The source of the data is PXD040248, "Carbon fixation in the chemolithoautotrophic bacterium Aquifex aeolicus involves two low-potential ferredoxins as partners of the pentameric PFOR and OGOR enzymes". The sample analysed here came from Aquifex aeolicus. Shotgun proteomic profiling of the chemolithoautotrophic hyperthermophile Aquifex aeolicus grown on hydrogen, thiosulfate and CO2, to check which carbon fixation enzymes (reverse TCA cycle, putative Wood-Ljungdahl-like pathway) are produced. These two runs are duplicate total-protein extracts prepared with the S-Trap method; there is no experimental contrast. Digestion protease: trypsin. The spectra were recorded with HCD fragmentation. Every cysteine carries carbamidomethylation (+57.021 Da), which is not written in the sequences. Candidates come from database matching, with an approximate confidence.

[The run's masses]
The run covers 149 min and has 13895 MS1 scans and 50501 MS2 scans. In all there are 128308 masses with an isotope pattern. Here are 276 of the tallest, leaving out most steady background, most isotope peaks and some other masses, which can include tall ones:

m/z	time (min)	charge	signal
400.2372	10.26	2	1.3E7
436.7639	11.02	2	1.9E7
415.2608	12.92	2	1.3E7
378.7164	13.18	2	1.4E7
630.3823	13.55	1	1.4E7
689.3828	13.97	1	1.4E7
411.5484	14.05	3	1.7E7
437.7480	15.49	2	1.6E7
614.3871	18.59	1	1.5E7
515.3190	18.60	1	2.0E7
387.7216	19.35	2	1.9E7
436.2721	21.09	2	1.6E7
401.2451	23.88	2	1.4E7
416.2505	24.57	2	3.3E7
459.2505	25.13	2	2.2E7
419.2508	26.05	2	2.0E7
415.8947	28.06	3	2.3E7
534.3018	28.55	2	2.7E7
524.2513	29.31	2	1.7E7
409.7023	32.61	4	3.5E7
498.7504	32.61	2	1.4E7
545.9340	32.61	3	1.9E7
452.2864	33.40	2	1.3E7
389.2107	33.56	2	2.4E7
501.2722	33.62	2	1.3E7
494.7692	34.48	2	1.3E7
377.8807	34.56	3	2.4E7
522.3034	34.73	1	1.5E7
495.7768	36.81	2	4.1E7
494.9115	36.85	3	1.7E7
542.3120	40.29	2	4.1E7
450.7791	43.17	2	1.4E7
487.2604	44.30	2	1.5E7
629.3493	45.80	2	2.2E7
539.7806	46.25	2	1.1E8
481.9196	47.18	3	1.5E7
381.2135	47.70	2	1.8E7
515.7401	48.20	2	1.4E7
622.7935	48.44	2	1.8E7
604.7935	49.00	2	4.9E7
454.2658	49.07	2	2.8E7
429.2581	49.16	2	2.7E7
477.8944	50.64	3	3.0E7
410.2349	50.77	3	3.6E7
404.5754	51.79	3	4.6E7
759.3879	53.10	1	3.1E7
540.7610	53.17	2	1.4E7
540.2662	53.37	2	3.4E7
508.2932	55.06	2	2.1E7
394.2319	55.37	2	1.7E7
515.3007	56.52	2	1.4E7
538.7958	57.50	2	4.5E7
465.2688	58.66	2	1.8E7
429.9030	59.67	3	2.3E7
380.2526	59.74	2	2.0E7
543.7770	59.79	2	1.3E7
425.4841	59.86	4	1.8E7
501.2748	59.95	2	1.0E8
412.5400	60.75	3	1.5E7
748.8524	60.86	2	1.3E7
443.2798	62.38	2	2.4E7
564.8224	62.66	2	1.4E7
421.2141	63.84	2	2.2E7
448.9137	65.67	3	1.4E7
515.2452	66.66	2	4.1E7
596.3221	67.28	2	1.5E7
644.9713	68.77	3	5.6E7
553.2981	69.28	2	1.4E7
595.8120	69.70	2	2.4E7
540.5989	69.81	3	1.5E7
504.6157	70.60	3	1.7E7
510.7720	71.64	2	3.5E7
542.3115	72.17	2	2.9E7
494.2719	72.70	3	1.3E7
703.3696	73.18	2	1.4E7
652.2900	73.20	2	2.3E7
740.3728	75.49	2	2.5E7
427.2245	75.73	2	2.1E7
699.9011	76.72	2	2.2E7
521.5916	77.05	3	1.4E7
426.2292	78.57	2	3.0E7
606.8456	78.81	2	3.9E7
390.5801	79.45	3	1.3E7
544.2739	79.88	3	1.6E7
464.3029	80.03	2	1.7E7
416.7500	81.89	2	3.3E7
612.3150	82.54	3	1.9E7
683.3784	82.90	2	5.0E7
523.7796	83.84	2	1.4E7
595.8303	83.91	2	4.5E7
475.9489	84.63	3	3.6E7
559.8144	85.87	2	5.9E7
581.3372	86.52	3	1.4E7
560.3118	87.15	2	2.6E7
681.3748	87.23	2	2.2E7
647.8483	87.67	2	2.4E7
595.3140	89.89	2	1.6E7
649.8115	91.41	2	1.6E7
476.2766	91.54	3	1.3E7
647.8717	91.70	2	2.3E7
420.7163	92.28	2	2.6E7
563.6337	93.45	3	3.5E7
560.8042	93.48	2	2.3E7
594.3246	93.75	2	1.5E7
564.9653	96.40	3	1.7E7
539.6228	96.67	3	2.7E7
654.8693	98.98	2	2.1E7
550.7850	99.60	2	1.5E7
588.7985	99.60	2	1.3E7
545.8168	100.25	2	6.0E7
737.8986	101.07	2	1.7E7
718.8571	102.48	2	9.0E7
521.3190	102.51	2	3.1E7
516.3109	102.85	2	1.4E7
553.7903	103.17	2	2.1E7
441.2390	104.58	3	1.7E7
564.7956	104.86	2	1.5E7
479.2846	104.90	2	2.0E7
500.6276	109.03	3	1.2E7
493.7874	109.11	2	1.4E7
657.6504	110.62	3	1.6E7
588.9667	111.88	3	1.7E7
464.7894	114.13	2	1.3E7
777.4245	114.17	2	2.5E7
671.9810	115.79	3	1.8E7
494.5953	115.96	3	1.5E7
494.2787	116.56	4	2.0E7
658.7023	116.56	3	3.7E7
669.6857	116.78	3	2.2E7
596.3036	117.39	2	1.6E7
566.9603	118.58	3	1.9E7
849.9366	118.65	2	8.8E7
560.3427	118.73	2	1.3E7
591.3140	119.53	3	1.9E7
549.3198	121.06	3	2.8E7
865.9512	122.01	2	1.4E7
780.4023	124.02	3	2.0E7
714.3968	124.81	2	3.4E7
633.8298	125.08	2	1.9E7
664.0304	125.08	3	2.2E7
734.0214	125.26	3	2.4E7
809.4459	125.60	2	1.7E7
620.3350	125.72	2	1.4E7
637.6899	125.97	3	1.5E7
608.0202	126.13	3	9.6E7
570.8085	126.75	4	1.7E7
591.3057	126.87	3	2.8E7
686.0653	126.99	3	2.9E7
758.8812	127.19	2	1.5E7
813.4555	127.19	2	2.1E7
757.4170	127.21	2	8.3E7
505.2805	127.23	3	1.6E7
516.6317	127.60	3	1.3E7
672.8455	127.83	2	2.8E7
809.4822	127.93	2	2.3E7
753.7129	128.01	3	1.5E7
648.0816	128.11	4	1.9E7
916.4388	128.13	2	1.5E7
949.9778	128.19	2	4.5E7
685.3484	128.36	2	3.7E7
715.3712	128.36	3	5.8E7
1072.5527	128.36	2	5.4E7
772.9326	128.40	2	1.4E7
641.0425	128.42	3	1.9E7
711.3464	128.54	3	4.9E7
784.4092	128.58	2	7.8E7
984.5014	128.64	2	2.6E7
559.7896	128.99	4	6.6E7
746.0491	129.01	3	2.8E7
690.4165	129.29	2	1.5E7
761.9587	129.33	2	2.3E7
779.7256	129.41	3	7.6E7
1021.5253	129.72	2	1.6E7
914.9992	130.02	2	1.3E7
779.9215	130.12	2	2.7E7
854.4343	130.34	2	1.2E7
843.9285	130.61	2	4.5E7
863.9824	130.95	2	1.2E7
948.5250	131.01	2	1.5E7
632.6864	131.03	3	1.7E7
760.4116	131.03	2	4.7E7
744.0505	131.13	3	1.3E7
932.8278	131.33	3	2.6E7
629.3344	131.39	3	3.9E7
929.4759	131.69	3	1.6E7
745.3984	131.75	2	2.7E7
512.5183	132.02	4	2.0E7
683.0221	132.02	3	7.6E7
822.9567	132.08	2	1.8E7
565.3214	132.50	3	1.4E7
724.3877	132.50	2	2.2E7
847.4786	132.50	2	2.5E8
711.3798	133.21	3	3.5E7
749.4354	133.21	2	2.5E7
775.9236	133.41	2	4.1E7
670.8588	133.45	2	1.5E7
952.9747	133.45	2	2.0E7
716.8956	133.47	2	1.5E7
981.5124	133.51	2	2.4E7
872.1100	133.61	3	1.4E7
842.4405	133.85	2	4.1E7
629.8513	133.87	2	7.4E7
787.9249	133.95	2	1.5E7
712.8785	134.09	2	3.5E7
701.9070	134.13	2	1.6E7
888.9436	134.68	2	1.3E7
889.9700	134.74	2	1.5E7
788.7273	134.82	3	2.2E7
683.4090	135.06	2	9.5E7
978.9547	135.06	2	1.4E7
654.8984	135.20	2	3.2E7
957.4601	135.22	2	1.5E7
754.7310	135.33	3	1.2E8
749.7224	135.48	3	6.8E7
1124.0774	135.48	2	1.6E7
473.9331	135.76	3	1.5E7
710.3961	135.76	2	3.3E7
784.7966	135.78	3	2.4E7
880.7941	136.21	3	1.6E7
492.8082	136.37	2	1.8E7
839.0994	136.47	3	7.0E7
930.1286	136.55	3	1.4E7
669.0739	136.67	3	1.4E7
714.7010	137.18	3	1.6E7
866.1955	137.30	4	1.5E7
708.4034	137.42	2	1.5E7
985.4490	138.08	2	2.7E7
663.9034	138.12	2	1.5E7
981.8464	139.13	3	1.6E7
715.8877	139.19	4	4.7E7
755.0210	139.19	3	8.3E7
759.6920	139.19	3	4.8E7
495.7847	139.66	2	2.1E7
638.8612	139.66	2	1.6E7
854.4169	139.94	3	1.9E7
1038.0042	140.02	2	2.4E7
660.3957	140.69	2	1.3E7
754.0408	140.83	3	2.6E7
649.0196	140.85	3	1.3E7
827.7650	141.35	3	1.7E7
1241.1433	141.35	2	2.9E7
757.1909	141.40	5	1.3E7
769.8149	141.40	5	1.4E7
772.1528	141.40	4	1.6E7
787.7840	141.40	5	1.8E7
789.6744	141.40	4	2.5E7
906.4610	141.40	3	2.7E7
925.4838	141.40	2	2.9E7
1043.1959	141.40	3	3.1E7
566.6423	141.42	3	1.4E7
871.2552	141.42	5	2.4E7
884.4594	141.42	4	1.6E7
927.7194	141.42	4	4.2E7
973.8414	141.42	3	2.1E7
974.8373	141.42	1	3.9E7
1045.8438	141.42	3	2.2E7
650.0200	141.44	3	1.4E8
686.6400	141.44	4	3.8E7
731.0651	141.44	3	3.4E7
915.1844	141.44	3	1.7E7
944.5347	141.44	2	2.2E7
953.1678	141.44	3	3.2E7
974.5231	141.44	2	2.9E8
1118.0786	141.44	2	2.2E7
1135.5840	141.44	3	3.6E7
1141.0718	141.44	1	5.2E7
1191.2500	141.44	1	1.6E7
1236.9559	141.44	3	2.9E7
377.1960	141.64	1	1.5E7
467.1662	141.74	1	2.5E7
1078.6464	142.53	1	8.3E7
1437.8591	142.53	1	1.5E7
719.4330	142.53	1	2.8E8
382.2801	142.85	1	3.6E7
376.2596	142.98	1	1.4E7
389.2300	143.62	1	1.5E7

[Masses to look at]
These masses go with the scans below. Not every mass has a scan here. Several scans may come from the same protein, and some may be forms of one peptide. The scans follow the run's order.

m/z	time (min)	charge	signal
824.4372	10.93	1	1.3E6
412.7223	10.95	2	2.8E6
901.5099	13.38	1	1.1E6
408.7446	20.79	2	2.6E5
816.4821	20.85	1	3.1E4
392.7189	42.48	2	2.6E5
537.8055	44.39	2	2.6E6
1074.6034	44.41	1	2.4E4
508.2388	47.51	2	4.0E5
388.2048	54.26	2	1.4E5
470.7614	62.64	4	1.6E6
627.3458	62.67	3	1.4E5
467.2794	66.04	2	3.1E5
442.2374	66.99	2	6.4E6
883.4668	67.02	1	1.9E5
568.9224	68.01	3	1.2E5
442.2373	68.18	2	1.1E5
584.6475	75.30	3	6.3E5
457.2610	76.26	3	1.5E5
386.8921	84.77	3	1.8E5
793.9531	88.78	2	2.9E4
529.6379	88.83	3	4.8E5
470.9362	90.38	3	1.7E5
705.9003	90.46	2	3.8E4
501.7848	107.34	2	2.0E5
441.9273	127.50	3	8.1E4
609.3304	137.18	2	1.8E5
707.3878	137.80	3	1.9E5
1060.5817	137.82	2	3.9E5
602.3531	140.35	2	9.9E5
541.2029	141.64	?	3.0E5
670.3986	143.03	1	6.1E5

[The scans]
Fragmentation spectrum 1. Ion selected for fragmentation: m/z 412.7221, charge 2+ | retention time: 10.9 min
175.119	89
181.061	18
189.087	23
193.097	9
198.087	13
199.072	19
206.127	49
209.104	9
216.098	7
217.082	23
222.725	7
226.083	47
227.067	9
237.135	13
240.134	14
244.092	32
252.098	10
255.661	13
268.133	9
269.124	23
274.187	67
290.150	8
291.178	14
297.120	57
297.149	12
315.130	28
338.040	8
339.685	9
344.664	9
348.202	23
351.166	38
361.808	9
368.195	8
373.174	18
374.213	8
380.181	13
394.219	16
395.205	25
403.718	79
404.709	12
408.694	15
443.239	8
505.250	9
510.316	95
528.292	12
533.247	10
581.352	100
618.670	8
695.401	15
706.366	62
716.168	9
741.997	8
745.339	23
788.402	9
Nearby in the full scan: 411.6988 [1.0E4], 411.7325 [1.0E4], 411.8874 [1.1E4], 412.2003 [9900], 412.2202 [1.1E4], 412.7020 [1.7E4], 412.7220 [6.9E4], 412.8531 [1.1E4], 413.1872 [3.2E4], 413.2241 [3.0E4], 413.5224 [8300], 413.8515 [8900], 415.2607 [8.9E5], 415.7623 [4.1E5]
Proposed peptides:
* ENAVHVR: 0.99
Labelled peaks:
  175.119 y1
  216.098 a2
  226.083 b2-H2O
  227.067 b2-NH3
  237.135 internal VH
  244.092 b2
  255.661 y4^2+
  274.187 y2
  291.178 y5^2+
  297.120 b3-H2O
  315.130 b3
  339.685 y6-NH3^2+
  348.202 y6^2+
  394.219 y3-NH3
  403.718 prec-H2O^2+
  510.316 y4
  533.247 b5-H2O
  581.352 y5
  695.401 y6

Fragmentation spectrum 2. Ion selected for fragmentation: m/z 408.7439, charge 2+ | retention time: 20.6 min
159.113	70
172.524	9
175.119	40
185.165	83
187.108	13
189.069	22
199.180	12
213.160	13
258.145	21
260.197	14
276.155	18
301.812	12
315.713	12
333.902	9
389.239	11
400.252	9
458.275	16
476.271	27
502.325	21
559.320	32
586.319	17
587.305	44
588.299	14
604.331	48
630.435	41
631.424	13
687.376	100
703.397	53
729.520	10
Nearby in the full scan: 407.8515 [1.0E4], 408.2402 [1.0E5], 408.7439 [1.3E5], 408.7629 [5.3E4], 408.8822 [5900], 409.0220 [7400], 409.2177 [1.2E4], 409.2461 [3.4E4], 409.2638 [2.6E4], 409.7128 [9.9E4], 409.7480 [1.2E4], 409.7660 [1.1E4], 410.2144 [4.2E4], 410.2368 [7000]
Proposed peptides:
* IVQSIEK: 0.99
Labelled peaks:
  185.165 a2
  213.160 b2
  258.145 y2-H2O
  276.155 y2
  389.239 y3
  476.271 y4
  586.319 y5-H2O
  587.305 y5-NH3
  604.331 y5
  703.397 y6

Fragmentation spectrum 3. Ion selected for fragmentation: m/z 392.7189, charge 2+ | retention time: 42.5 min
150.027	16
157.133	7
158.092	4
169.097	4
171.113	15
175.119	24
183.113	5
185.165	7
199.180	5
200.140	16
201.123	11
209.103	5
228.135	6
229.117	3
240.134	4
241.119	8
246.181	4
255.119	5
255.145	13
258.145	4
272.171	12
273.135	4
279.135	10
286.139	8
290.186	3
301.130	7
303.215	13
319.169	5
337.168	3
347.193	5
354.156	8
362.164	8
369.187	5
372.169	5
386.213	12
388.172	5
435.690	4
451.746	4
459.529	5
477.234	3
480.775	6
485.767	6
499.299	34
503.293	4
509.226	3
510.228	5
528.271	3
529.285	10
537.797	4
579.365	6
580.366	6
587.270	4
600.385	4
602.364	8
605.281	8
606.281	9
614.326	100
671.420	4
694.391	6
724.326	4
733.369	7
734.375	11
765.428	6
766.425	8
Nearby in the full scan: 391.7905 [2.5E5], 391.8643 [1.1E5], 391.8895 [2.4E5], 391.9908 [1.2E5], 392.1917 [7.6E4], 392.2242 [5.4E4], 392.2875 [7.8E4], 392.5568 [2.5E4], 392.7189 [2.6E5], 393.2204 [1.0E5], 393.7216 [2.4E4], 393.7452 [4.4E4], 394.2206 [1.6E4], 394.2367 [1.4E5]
Proposed peptides:
* GIDINPR: 0.99
Labelled peaks:
  158.092 y1-NH3
  171.113 b2
  175.119 y1
  200.140 internal IN-CO
  201.123 internal ID-CO
  228.135 internal IN
  229.117 internal ID
  255.145 y2-NH3
  258.145 a3
  272.171 y2
  286.139 b3
  369.187 y3-NH3
  386.213 y3
  499.299 y4
  614.326 y5

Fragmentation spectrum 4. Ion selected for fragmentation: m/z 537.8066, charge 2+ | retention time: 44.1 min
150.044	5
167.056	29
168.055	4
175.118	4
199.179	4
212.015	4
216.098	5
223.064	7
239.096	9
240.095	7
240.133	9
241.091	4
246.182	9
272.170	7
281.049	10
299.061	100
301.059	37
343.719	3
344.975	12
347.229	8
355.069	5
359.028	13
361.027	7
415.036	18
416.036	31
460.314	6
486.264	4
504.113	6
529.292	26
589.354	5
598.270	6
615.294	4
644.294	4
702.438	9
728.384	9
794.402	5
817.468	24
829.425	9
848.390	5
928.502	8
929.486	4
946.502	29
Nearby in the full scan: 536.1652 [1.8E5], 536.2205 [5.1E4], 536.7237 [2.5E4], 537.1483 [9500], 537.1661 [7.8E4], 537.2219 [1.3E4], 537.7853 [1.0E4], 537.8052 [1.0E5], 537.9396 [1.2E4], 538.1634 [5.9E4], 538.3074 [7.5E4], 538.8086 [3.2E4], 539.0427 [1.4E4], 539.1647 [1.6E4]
Proposed peptides:
* KEDIEITVK: 0.99
Labelled peaks:
  240.133 b2-H2O
  246.182 y2
  347.229 y3
  460.314 y4
  486.264 b4
  529.292 prec-NH3^2+
  589.354 y5
  598.270 b5-NH3
  615.294 b5
  702.438 y6
  728.384 b6
  817.468 y7
  829.425 b7
  928.502 b8
  929.486 y8-NH3
  946.502 y8

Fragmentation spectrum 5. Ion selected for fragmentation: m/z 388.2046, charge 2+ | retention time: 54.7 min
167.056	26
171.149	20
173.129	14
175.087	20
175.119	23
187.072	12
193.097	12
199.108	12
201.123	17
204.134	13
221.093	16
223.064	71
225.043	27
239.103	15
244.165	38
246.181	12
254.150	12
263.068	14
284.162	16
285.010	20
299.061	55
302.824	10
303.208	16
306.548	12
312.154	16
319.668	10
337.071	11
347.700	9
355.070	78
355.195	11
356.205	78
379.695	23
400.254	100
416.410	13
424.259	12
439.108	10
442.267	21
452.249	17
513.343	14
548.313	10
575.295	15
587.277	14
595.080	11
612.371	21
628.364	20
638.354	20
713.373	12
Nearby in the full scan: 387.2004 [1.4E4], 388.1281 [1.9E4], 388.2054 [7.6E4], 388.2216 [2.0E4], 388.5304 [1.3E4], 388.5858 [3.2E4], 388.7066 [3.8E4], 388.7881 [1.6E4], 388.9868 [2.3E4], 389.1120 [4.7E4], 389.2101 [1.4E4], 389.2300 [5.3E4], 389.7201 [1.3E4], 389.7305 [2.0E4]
Proposed peptides:
* M[+15.9949]DLPGVK: 0.99
Labelled peaks:
  246.181 y2
  263.068 b2
  303.208 y3
  312.154 b3-CH4SO
  356.205 prec-CH4SO^2+
  379.695 prec-NH3^2+
  400.254 y4
  513.343 y5
  628.364 y6

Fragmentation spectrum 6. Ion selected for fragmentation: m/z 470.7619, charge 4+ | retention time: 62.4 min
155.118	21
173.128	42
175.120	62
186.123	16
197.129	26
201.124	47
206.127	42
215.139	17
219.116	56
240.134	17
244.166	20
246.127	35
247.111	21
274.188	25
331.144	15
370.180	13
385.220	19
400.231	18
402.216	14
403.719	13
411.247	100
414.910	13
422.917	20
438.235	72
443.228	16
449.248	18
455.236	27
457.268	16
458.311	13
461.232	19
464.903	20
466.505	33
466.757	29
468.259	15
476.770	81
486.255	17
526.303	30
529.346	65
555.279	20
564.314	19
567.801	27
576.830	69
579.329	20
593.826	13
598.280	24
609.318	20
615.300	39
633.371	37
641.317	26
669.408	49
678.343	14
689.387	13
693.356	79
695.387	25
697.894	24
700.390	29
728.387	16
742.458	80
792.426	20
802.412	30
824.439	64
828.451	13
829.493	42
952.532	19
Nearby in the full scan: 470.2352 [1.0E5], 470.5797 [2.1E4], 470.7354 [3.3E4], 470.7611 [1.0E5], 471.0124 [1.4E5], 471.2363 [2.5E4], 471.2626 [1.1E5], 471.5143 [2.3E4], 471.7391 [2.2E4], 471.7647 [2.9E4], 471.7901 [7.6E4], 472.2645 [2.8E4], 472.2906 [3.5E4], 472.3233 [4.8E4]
Relative to scan 4, this peptide measures about 805.42 Da heavier. The peaks in common include that scan's b4, b5 and b6.
Proposed peptides:
* KEDIEITVKENAVHVR: 0.99
Labelled peaks:
  175.120 y1
  206.127 y3^2+
  240.134 b2-H2O
  274.188 y2
  403.719 y7-H2O^2+
  411.247 y3
  443.228 internal KENA
  457.268 internal IEIT
  466.505 prec-NH3^4+
  466.757 prec-NH3^4+ isotope
  468.259 y8-NH3^2+
  476.770 y8^2+
  486.255 b4
  526.303 y9^2+
  576.830 y10^2+
  615.300 b5
  633.371 y11^2+
  697.894 y12^2+
  700.390 a6
  728.387 b6
  824.439 y7
  952.532 y8

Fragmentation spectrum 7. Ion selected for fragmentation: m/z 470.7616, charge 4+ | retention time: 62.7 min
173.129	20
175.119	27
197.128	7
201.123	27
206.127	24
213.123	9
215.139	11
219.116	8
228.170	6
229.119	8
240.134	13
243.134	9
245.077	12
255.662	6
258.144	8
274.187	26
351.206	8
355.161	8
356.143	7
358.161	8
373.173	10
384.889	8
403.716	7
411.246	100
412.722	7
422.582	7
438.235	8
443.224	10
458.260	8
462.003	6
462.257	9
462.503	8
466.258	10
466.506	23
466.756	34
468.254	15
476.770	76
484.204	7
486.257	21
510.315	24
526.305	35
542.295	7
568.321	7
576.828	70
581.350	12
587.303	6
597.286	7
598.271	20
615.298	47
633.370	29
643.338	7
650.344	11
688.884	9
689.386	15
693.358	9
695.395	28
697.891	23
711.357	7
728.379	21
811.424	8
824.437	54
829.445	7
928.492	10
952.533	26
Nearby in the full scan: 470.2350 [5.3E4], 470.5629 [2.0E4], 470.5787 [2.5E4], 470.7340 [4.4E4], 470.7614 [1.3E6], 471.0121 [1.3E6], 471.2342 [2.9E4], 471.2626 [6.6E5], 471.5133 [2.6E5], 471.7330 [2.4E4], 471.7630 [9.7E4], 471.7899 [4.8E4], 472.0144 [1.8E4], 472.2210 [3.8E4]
Same precursor as scan 6 and at about the same time. Recurring here: that scan's y3^2+, y7, y8, y8^2+, y9^2+, y10^2+, y11^2+ and y12^2+.
Proposed peptides:
* KEDIEITVKENAVHVR: 0.99
Labelled peaks:
  173.129 internal TV-CO
  175.119 y1
  197.128 internal IT-H2O
  201.123 internal TV
  206.127 y3^2+
  215.139 internal IT
  228.170 internal VK
  229.119 internal DI
  240.134 b2-H2O
  243.134 internal IE
  245.077 internal ED
  255.662 y4^2+
  258.144 b2
  274.187 y2
  351.206 y9^3+
  355.161 b3-H2O
  356.143 b3-NH3
  358.161 internal EDI
  373.173 b3
  384.889 y10^3+
  403.716 y7-H2O^2+
  411.246 y3
  412.722 y7^2+
  422.582 y11^3+
  443.224 internal KENA
  458.260 a4
  466.258 prec-H2O^4+
  466.506 prec-NH3^4+
  466.756 prec-NH3^4+ isotope
  476.770 y8^2+
  486.257 b4
  510.315 y4
  526.305 y9^2+
  576.828 y10^2+
  581.350 y5
  587.303 a5
  597.286 b5-H2O
  598.271 b5-NH3
  615.298 b5
  633.370 y11^2+
  650.344 b11^2+
  688.884 y12-H2O^2+
  689.386 y12-H2O^2+ isotope
  695.395 y6
  697.891 y12^2+
  711.357 b6-NH3
  728.379 b6
  811.424 b7-H2O
  824.437 y7
  928.492 b8
  952.533 y8

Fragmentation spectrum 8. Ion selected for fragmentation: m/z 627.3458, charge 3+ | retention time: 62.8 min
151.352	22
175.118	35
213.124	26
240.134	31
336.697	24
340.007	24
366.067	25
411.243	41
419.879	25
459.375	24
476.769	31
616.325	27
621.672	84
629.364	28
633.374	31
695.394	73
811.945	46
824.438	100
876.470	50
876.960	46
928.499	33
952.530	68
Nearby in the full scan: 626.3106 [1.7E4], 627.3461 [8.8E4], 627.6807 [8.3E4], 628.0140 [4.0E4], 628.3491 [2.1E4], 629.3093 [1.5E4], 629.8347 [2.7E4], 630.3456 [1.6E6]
The same neutral mass as scan 7, at another charge and at about the same time. The peaks in common include scan 7's b8, y1, y3, y6, y7, y8, y8^2+ and y11^2+.
Proposed peptides:
* KEDIEITVKENAVHVR: 0.99
Labelled peaks:
  175.118 y1
  240.134 b2-H2O
  411.243 y3
  476.769 y8^2+
  621.672 prec-NH3^3+
  633.374 y11^2+
  695.394 y6
  811.945 y14^2+
  824.438 y7
  876.470 y15^2+
  928.499 b8
  952.530 y8

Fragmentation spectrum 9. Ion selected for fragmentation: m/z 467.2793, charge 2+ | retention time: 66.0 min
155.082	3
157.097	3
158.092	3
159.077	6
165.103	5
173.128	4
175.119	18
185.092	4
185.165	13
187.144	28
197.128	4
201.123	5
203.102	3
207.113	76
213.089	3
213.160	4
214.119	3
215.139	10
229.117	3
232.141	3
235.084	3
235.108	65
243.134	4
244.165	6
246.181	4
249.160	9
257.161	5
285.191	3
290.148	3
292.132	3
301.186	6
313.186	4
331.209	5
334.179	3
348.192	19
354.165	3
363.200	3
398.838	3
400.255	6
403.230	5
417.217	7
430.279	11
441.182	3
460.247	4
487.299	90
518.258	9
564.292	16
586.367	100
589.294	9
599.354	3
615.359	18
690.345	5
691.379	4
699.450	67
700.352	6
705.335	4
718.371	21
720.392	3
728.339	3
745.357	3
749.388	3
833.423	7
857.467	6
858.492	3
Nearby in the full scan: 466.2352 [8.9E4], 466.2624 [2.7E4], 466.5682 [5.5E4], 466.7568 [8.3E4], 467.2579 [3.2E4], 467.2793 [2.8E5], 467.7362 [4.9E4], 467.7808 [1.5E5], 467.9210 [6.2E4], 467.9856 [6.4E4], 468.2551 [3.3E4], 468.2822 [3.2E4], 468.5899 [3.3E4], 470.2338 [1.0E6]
Proposed peptides:
* AYIVGGVVR: 0.99
Labelled peaks:
  157.097 internal VG
  158.092 y1-NH3
  175.119 y1
  185.165 internal IV-CO
  207.113 a2
  213.160 internal IV
  214.119 internal VGG
  235.108 b2
  257.161 y2-NH3
  313.186 internal VGGV
  348.192 b3
  430.279 y4
  487.299 y5
  586.367 y6
  699.450 y7

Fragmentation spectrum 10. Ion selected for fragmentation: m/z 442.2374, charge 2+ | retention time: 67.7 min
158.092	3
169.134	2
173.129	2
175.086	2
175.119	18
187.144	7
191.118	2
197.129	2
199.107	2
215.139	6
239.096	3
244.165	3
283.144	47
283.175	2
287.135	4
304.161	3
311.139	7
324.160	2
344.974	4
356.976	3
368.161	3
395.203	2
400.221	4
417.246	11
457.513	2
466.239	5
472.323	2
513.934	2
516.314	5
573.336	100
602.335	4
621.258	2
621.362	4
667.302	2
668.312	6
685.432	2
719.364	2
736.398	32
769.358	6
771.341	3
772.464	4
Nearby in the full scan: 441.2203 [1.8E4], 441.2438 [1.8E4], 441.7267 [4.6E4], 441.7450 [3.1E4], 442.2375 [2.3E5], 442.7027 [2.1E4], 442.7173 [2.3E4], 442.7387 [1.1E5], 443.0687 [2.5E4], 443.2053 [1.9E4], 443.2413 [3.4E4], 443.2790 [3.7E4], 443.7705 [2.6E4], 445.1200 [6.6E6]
Proposed peptides:
* FYGVIER: 0.99
Labelled peaks:
  158.092 y1-NH3
  175.119 y1
  283.144 a2
  287.135 y2-NH3
  304.161 y2
  311.139 b2
  368.161 b3
  400.221 y3-NH3
  417.246 y3
  516.314 y4
  573.336 y5
  736.398 y6

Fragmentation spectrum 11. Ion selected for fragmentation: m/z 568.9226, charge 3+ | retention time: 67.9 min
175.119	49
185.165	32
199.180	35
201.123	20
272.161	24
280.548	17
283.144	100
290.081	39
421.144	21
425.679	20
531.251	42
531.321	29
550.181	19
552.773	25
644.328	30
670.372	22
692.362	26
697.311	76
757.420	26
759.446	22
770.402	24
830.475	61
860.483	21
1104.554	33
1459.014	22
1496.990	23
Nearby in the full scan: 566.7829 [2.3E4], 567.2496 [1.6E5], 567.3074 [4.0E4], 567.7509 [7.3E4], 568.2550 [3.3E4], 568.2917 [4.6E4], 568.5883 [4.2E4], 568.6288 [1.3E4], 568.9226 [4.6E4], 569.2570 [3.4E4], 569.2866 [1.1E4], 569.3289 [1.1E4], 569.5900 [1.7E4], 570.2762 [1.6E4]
Proposed peptides: unknown

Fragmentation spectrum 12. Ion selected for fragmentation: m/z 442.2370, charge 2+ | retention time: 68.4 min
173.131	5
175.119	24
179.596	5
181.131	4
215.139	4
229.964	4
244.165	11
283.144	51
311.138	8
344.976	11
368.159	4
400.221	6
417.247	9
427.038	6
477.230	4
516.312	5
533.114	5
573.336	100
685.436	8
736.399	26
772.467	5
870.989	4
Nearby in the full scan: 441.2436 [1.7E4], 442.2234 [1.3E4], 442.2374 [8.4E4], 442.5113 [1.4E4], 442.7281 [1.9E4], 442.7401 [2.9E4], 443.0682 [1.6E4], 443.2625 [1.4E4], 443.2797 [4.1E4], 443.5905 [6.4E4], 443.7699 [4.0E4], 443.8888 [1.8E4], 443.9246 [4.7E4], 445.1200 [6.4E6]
Same precursor as scan 10. The peaks in common include that scan's b2, b3, y1, y3, y4, y5 and y6.
Proposed peptides:
* FYGVIER: 0.99
Labelled peaks:
  175.119 y1
  283.144 a2
  311.138 b2
  368.159 b3
  400.221 y3-NH3
  417.247 y3
  516.312 y4
  573.336 y5
  736.399 y6

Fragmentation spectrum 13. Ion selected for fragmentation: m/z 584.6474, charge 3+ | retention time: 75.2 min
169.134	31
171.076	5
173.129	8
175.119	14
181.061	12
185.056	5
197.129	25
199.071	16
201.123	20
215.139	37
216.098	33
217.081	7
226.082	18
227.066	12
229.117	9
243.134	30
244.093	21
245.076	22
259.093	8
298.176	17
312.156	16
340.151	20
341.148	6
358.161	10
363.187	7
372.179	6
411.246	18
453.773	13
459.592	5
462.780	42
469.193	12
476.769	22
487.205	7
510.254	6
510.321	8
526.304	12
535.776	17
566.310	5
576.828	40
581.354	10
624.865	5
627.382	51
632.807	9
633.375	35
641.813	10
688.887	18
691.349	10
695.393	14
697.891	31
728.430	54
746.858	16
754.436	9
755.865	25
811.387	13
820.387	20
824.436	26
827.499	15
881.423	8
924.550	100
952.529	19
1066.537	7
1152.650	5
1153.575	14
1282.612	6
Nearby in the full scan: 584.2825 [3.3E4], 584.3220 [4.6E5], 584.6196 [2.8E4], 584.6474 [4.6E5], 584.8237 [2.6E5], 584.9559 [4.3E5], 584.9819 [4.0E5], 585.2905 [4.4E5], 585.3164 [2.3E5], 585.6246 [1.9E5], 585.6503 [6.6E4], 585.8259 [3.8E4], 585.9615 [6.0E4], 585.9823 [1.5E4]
Against scan 8, this peptide measures about 128.10 Da lighter. Shared peaks include scan 8's y1, y3, y6, y7, y8, y8^2+ and y11^2+.
Proposed peptides:
* EDIEITVKENAVHVR: 0.99
Labelled peaks:
  175.119 y1
  217.081 a2
  227.066 b2-H2O
  245.076 b2
  340.151 b3-H2O
  358.161 b3
  411.246 y3
  469.193 b4-H2O
  476.769 y8^2+
  487.205 b4
  510.321 y4
  526.304 y9^2+
  576.828 y10^2+
  581.354 y5
  633.375 y11^2+
  688.887 y12-H2O^2+
  695.393 y6
  697.891 y12^2+
  754.436 y13^2+
  824.436 y7
  952.529 y8
  1152.650 y10
  1153.575 b10-H2O

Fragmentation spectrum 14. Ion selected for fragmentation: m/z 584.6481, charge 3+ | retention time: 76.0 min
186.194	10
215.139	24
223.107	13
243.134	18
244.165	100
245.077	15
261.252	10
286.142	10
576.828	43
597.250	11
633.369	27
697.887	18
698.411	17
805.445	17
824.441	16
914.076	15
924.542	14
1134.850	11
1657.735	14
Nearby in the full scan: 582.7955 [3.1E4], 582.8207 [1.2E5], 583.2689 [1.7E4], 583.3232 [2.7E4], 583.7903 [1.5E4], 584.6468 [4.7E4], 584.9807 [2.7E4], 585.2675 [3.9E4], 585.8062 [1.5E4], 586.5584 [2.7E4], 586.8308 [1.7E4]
Same precursor as scan 13. Shared peaks include that scan's b2, y7, y10^2+, y11^2+ and y12^2+.
Proposed peptides:
* EDIEITVKENAVHVR: 0.90
Labelled peaks:
  245.077 b2
  576.828 y10^2+
  633.369 y11^2+
  697.887 y12^2+
  824.441 y7

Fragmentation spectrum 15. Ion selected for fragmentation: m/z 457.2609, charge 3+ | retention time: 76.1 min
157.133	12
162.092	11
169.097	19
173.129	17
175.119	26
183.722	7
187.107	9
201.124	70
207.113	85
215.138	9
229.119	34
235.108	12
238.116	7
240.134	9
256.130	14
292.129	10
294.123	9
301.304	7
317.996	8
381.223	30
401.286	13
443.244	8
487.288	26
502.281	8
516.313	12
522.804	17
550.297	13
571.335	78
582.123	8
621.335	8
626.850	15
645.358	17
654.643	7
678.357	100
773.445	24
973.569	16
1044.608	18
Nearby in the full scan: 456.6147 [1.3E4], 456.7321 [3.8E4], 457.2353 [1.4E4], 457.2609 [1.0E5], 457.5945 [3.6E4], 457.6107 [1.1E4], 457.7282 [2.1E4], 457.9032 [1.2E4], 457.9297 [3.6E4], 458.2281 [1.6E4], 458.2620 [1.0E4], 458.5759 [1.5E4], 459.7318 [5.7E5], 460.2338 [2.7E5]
Proposed peptides:
* VEPASLKEDLIR: 0.99
Labelled peaks:
  169.097 internal PA
  175.119 y1
  201.124 a2
  229.119 b2
  256.130 internal PAS
  381.223 y10^3+
  401.286 y3
  487.288 y8^2+
  516.313 y4
  522.804 y9^2+
  571.335 y10^2+
  626.850 y11-H2O^2+
  645.358 y5
  773.445 y6
  973.569 y8
  1044.608 y9
Likely also present: SFGAEFVR [z=2] - b2 235.108, b3 292.129, y4 550.297, y5 621.335, y6 678.357

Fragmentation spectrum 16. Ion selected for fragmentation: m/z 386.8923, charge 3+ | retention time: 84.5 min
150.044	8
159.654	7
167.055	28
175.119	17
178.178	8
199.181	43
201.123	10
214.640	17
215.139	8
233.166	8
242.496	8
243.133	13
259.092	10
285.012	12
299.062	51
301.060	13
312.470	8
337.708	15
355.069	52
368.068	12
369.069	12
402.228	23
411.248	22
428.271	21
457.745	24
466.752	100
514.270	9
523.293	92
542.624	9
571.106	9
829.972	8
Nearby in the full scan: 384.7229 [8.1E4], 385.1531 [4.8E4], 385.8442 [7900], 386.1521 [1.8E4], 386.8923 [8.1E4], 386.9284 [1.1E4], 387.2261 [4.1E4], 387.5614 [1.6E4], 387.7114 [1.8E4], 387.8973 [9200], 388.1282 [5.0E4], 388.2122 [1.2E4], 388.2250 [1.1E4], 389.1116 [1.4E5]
Proposed peptides:
* LLEEFVPRR: 0.99
Labelled peaks:
  175.119 y1
  199.181 a2
  214.640 y3^2+
  215.139 internal LE-CO
  243.133 internal LE
  259.092 internal EE
  337.708 y5^2+
  402.228 y6^2+
  411.248 y3-NH3
  428.271 y3
  457.745 y7-H2O^2+
  466.752 y7^2+
  523.293 y8^2+

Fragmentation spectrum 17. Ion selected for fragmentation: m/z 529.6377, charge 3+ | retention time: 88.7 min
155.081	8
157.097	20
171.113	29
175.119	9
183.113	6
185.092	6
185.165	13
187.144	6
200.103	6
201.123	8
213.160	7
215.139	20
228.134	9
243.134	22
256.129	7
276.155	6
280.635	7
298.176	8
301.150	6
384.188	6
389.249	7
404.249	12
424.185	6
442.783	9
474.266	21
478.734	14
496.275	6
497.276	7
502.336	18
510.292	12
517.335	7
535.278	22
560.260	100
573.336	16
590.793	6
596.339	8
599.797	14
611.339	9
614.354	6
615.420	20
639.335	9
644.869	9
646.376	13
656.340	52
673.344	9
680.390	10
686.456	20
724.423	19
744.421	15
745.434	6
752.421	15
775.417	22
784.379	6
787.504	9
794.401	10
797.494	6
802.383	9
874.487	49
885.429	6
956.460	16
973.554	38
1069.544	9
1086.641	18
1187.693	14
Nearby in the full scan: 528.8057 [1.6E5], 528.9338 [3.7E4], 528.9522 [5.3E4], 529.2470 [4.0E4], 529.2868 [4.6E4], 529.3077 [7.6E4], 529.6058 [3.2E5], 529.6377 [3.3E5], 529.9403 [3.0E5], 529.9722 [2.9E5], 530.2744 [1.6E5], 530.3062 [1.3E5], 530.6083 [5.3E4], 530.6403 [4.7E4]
Proposed peptides:
* VGAATTLVVEEIKEK: 0.99
Labelled peaks:
  157.097 b2
  200.103 internal GAA
  228.134 b3
  276.155 y2
  301.150 internal GAAT
  404.249 y3
  517.335 y4
  596.339 b7-H2O
  614.354 b7
  644.869 y11^2+
  646.376 y5
  680.390 y12^2+
  744.421 y14^2+
  775.417 y6
  874.487 y7
  973.554 y8
  1086.641 y9
  1187.693 y10

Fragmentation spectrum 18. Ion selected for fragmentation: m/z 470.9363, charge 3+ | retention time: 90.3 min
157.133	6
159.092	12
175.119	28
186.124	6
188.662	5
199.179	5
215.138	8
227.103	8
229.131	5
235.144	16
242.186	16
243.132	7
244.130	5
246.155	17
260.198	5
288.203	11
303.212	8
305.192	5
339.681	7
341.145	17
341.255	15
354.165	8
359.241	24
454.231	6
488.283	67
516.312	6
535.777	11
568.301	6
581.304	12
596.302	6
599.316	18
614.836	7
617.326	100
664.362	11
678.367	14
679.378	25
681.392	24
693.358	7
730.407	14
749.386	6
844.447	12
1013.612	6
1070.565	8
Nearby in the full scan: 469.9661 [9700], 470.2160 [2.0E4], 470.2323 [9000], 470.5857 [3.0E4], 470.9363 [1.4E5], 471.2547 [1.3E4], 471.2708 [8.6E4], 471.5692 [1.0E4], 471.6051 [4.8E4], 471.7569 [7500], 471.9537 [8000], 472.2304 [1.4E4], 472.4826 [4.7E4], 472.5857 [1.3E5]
Proposed peptides:
* IKVPENIEEIAR: 0.99
Labelled peaks:
  175.119 y1
  215.138 internal IE-CO
  227.103 internal PE
  229.131 y2-NH3
  242.186 b2
  243.132 internal IE
  246.155 y2
  341.145 internal PEN
  341.255 b3
  359.241 y3
  454.231 internal PENI
  488.283 y4
  535.777 y9^2+
  599.316 y5-H2O
  617.326 y5
  664.362 b6-NH3
  681.392 b6
  730.407 y6
  844.447 y7

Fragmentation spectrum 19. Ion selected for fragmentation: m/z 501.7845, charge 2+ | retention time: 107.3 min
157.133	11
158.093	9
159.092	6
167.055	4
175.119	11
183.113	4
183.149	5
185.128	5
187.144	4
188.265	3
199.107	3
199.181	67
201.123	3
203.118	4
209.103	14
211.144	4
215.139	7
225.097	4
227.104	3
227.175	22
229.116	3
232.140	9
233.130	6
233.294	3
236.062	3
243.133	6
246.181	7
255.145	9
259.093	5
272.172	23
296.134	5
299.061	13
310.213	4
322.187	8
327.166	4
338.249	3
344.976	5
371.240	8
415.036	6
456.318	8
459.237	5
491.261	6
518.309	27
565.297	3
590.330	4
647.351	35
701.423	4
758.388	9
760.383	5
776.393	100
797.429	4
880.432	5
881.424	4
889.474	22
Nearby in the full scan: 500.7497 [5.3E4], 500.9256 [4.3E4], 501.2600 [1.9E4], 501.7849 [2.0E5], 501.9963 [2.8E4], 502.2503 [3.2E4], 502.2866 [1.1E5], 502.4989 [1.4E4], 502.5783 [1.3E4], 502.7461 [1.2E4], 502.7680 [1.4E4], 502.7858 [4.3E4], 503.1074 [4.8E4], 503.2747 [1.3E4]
Proposed peptides:
* LLEEFVPR: 0.99
Labelled peaks:
  158.093 y1-NH3
  175.119 y1
  199.181 a2
  215.139 internal LE-CO
  227.175 b2
  243.133 internal LE
  255.145 y2-NH3
  259.093 internal EE
  272.172 y2
  371.240 y3
  518.309 y4
  647.351 y5
  758.388 y6-H2O
  776.393 y6
  889.474 y7

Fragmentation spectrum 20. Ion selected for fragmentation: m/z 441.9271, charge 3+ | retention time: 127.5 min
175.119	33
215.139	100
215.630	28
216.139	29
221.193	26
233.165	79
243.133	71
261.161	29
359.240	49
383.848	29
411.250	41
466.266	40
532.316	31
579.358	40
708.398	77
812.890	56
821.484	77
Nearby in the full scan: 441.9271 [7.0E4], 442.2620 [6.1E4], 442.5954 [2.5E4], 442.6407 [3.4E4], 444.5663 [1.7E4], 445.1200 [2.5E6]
Proposed peptides:
* FLEILELYRK: 0.90
Labelled peaks:
  215.139 internal LE-CO
  233.165 a2
  243.133 internal LE
  261.161 b2
  411.250 y6^2+
  532.316 y8^2+
  579.358 y4
  708.398 y5
  821.484 y6

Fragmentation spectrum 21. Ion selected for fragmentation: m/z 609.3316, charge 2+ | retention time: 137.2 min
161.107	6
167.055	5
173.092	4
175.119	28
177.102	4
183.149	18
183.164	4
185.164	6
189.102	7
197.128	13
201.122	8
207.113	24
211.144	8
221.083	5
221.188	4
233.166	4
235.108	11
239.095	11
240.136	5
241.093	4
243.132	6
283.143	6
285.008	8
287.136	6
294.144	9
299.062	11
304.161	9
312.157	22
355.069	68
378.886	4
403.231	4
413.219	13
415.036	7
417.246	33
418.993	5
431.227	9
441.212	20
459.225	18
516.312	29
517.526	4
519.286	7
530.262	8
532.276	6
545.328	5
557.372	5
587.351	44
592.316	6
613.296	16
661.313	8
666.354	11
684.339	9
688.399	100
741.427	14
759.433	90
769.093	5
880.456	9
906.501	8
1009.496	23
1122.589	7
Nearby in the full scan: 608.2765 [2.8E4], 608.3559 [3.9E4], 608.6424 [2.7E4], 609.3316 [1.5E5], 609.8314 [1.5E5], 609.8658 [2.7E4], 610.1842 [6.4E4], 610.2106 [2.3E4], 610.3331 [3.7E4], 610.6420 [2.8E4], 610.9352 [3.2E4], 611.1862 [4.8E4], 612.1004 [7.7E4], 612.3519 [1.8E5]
Proposed peptides:
* [-17.0265]-QISFATAVLER: 0.99
Labelled peaks:
  173.092 internal AT
  175.119 y1
  197.128 a2
  201.122 internal IS
  207.113 b2-H2O
  235.108 internal SF
  243.132 internal LE
  287.136 y2-NH3
  294.144 b3-H2O
  304.161 y2
  312.157 b3
  417.246 y3
  431.227 a4
  441.212 b4-H2O
  459.225 b4
  516.312 y4
  530.262 b5
  587.351 y5
  613.296 b6-H2O
  684.339 b7-H2O
  688.399 y6
  741.427 y7-H2O
  759.433 y7
  906.501 y8

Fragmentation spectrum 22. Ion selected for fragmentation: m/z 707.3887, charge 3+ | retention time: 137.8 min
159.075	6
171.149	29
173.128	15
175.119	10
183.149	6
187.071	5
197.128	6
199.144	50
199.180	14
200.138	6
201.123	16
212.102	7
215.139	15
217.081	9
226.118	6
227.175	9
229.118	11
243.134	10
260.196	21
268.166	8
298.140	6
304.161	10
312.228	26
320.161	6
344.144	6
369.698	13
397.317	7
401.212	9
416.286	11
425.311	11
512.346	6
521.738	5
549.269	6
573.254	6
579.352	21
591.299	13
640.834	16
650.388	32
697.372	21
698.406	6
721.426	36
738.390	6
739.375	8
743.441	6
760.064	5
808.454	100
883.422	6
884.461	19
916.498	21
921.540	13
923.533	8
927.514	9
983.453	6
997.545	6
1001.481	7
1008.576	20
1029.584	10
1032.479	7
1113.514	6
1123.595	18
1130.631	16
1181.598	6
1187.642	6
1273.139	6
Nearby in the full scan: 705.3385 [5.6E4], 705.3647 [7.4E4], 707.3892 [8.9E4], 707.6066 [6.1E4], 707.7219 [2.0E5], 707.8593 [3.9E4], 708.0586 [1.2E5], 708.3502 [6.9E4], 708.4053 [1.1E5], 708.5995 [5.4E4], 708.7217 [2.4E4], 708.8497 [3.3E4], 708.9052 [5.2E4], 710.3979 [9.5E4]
Proposed peptides:
* VVILSEGADLDSLSAAYGVLK: 0.99
Labelled peaks:
  159.075 internal SA
  171.149 a2
  173.128 internal LS-CO
  187.071 internal EG
  199.144 b2
  199.180 internal IL-CO
  201.123 internal LS
  217.081 internal SE
  227.175 internal IL
  229.118 internal DL
  260.196 y2
  312.228 b3
  320.161 internal YGV
  344.144 internal DLD
  397.317 a4
  416.286 y4
  425.311 b4
  512.346 b5
  579.352 y5
  650.388 y6
  698.406 b7
  721.426 y7
  808.454 y8
  884.461 b9
  921.540 y9
  997.545 b10
  1008.576 y10
  1123.595 y11
  1181.598 b12-H2O

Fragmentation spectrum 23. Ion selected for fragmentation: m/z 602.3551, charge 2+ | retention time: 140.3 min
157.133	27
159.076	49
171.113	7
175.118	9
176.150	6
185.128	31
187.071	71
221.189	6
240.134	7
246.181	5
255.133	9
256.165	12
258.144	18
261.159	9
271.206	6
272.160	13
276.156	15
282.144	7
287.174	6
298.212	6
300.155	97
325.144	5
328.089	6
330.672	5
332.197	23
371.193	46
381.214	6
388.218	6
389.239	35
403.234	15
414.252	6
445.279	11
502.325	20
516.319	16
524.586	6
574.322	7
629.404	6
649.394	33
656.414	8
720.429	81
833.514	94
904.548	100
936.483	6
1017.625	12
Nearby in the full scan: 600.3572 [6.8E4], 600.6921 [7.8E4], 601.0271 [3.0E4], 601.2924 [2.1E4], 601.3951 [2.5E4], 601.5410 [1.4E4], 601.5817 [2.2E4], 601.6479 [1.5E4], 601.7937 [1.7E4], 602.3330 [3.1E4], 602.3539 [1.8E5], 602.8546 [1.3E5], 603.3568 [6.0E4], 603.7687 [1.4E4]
Proposed peptides:
* DALALAFLLEK: 0.99
Labelled peaks:
  157.133 internal AL-CO
  159.076 a2
  185.128 internal AL
  187.071 b2
  256.165 internal ALA
  258.144 y2-H2O
  261.159 internal FL
  272.160 a3
  276.156 y2
  282.144 b3-H2O
  298.212 internal LAL
  300.155 b3
  332.197 internal LAF
  371.193 b4
  389.239 y3
  403.234 internal ALAF
  445.279 internal LAFL
  502.325 y4
  649.394 y5
  720.429 y6
  833.514 y7
  904.548 y8
  1017.625 y9

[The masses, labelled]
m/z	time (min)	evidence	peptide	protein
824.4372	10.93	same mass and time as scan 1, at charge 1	ENAVHVR	hspC
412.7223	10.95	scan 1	ENAVHVR	hspC
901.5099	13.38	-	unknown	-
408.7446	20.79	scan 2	IVQSIEK	aq_411
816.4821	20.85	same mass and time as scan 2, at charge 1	IVQSIEK	aq_411
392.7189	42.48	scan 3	GIDINPR	aq_411
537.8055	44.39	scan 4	KEDIEITVK	hspC
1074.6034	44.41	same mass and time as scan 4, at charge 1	KEDIEITVK	hspC
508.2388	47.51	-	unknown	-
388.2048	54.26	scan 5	M[+15.9949]DLPGVK	hspC
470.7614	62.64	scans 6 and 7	KEDIEITVKENAVHVR	hspC
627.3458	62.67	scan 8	KEDIEITVKENAVHVR	hspC
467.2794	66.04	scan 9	AYIVGGVVR	aq_411
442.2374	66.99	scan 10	FYGVIER	hspC
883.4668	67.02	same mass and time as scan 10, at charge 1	FYGVIER	hspC
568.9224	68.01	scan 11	unknown	-
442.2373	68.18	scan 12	FYGVIER	hspC
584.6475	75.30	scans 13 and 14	EDIEITVKENAVHVR	hspC
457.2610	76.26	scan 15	VEPASLKEDLIR	aq_411
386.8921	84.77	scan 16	LLEEFVPRR	hspC
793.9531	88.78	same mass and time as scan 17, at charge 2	VGAATTLVVEEIKEK	aq_411
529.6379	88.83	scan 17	VGAATTLVVEEIKEK	aq_411
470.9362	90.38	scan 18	IKVPENIEEIAR	aq_411
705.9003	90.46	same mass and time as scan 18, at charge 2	IKVPENIEEIAR	aq_411
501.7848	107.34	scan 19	LLEEFVPR	hspC
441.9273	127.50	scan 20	FLEILELYRK	aq_411
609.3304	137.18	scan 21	[-17.0265]-QISFATAVLER	aq_411
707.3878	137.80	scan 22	VVILSEGADLDSLSAAYGVLK	aq_411
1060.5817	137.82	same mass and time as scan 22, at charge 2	VVILSEGADLDSLSAAYGVLK	aq_411
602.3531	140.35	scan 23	DALALAFLLEK	aq_411
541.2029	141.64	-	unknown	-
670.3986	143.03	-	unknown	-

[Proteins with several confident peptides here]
- Scans 1, 4, 5, 6, 7, 8, 10, 12, 13, 14, 16 and 19: 8 peptides of Small heat shock protein (Class I) (hspC, O67316). These scans cover residues 25-33, 56-78 and 98-104 of its 144 residues.
- Scans 2, 3, 9, 15, 17, 18, 20, 21, 22 and 23: 10 peptides of A-adding tRNA nucleotidyltransferase (aq_411, O66728). These scans cover residues 6-26, 107-128, 153-163, 189-195, 202-212, 430-441, 454-462, 533-544 and 646-655 of its 824 residues.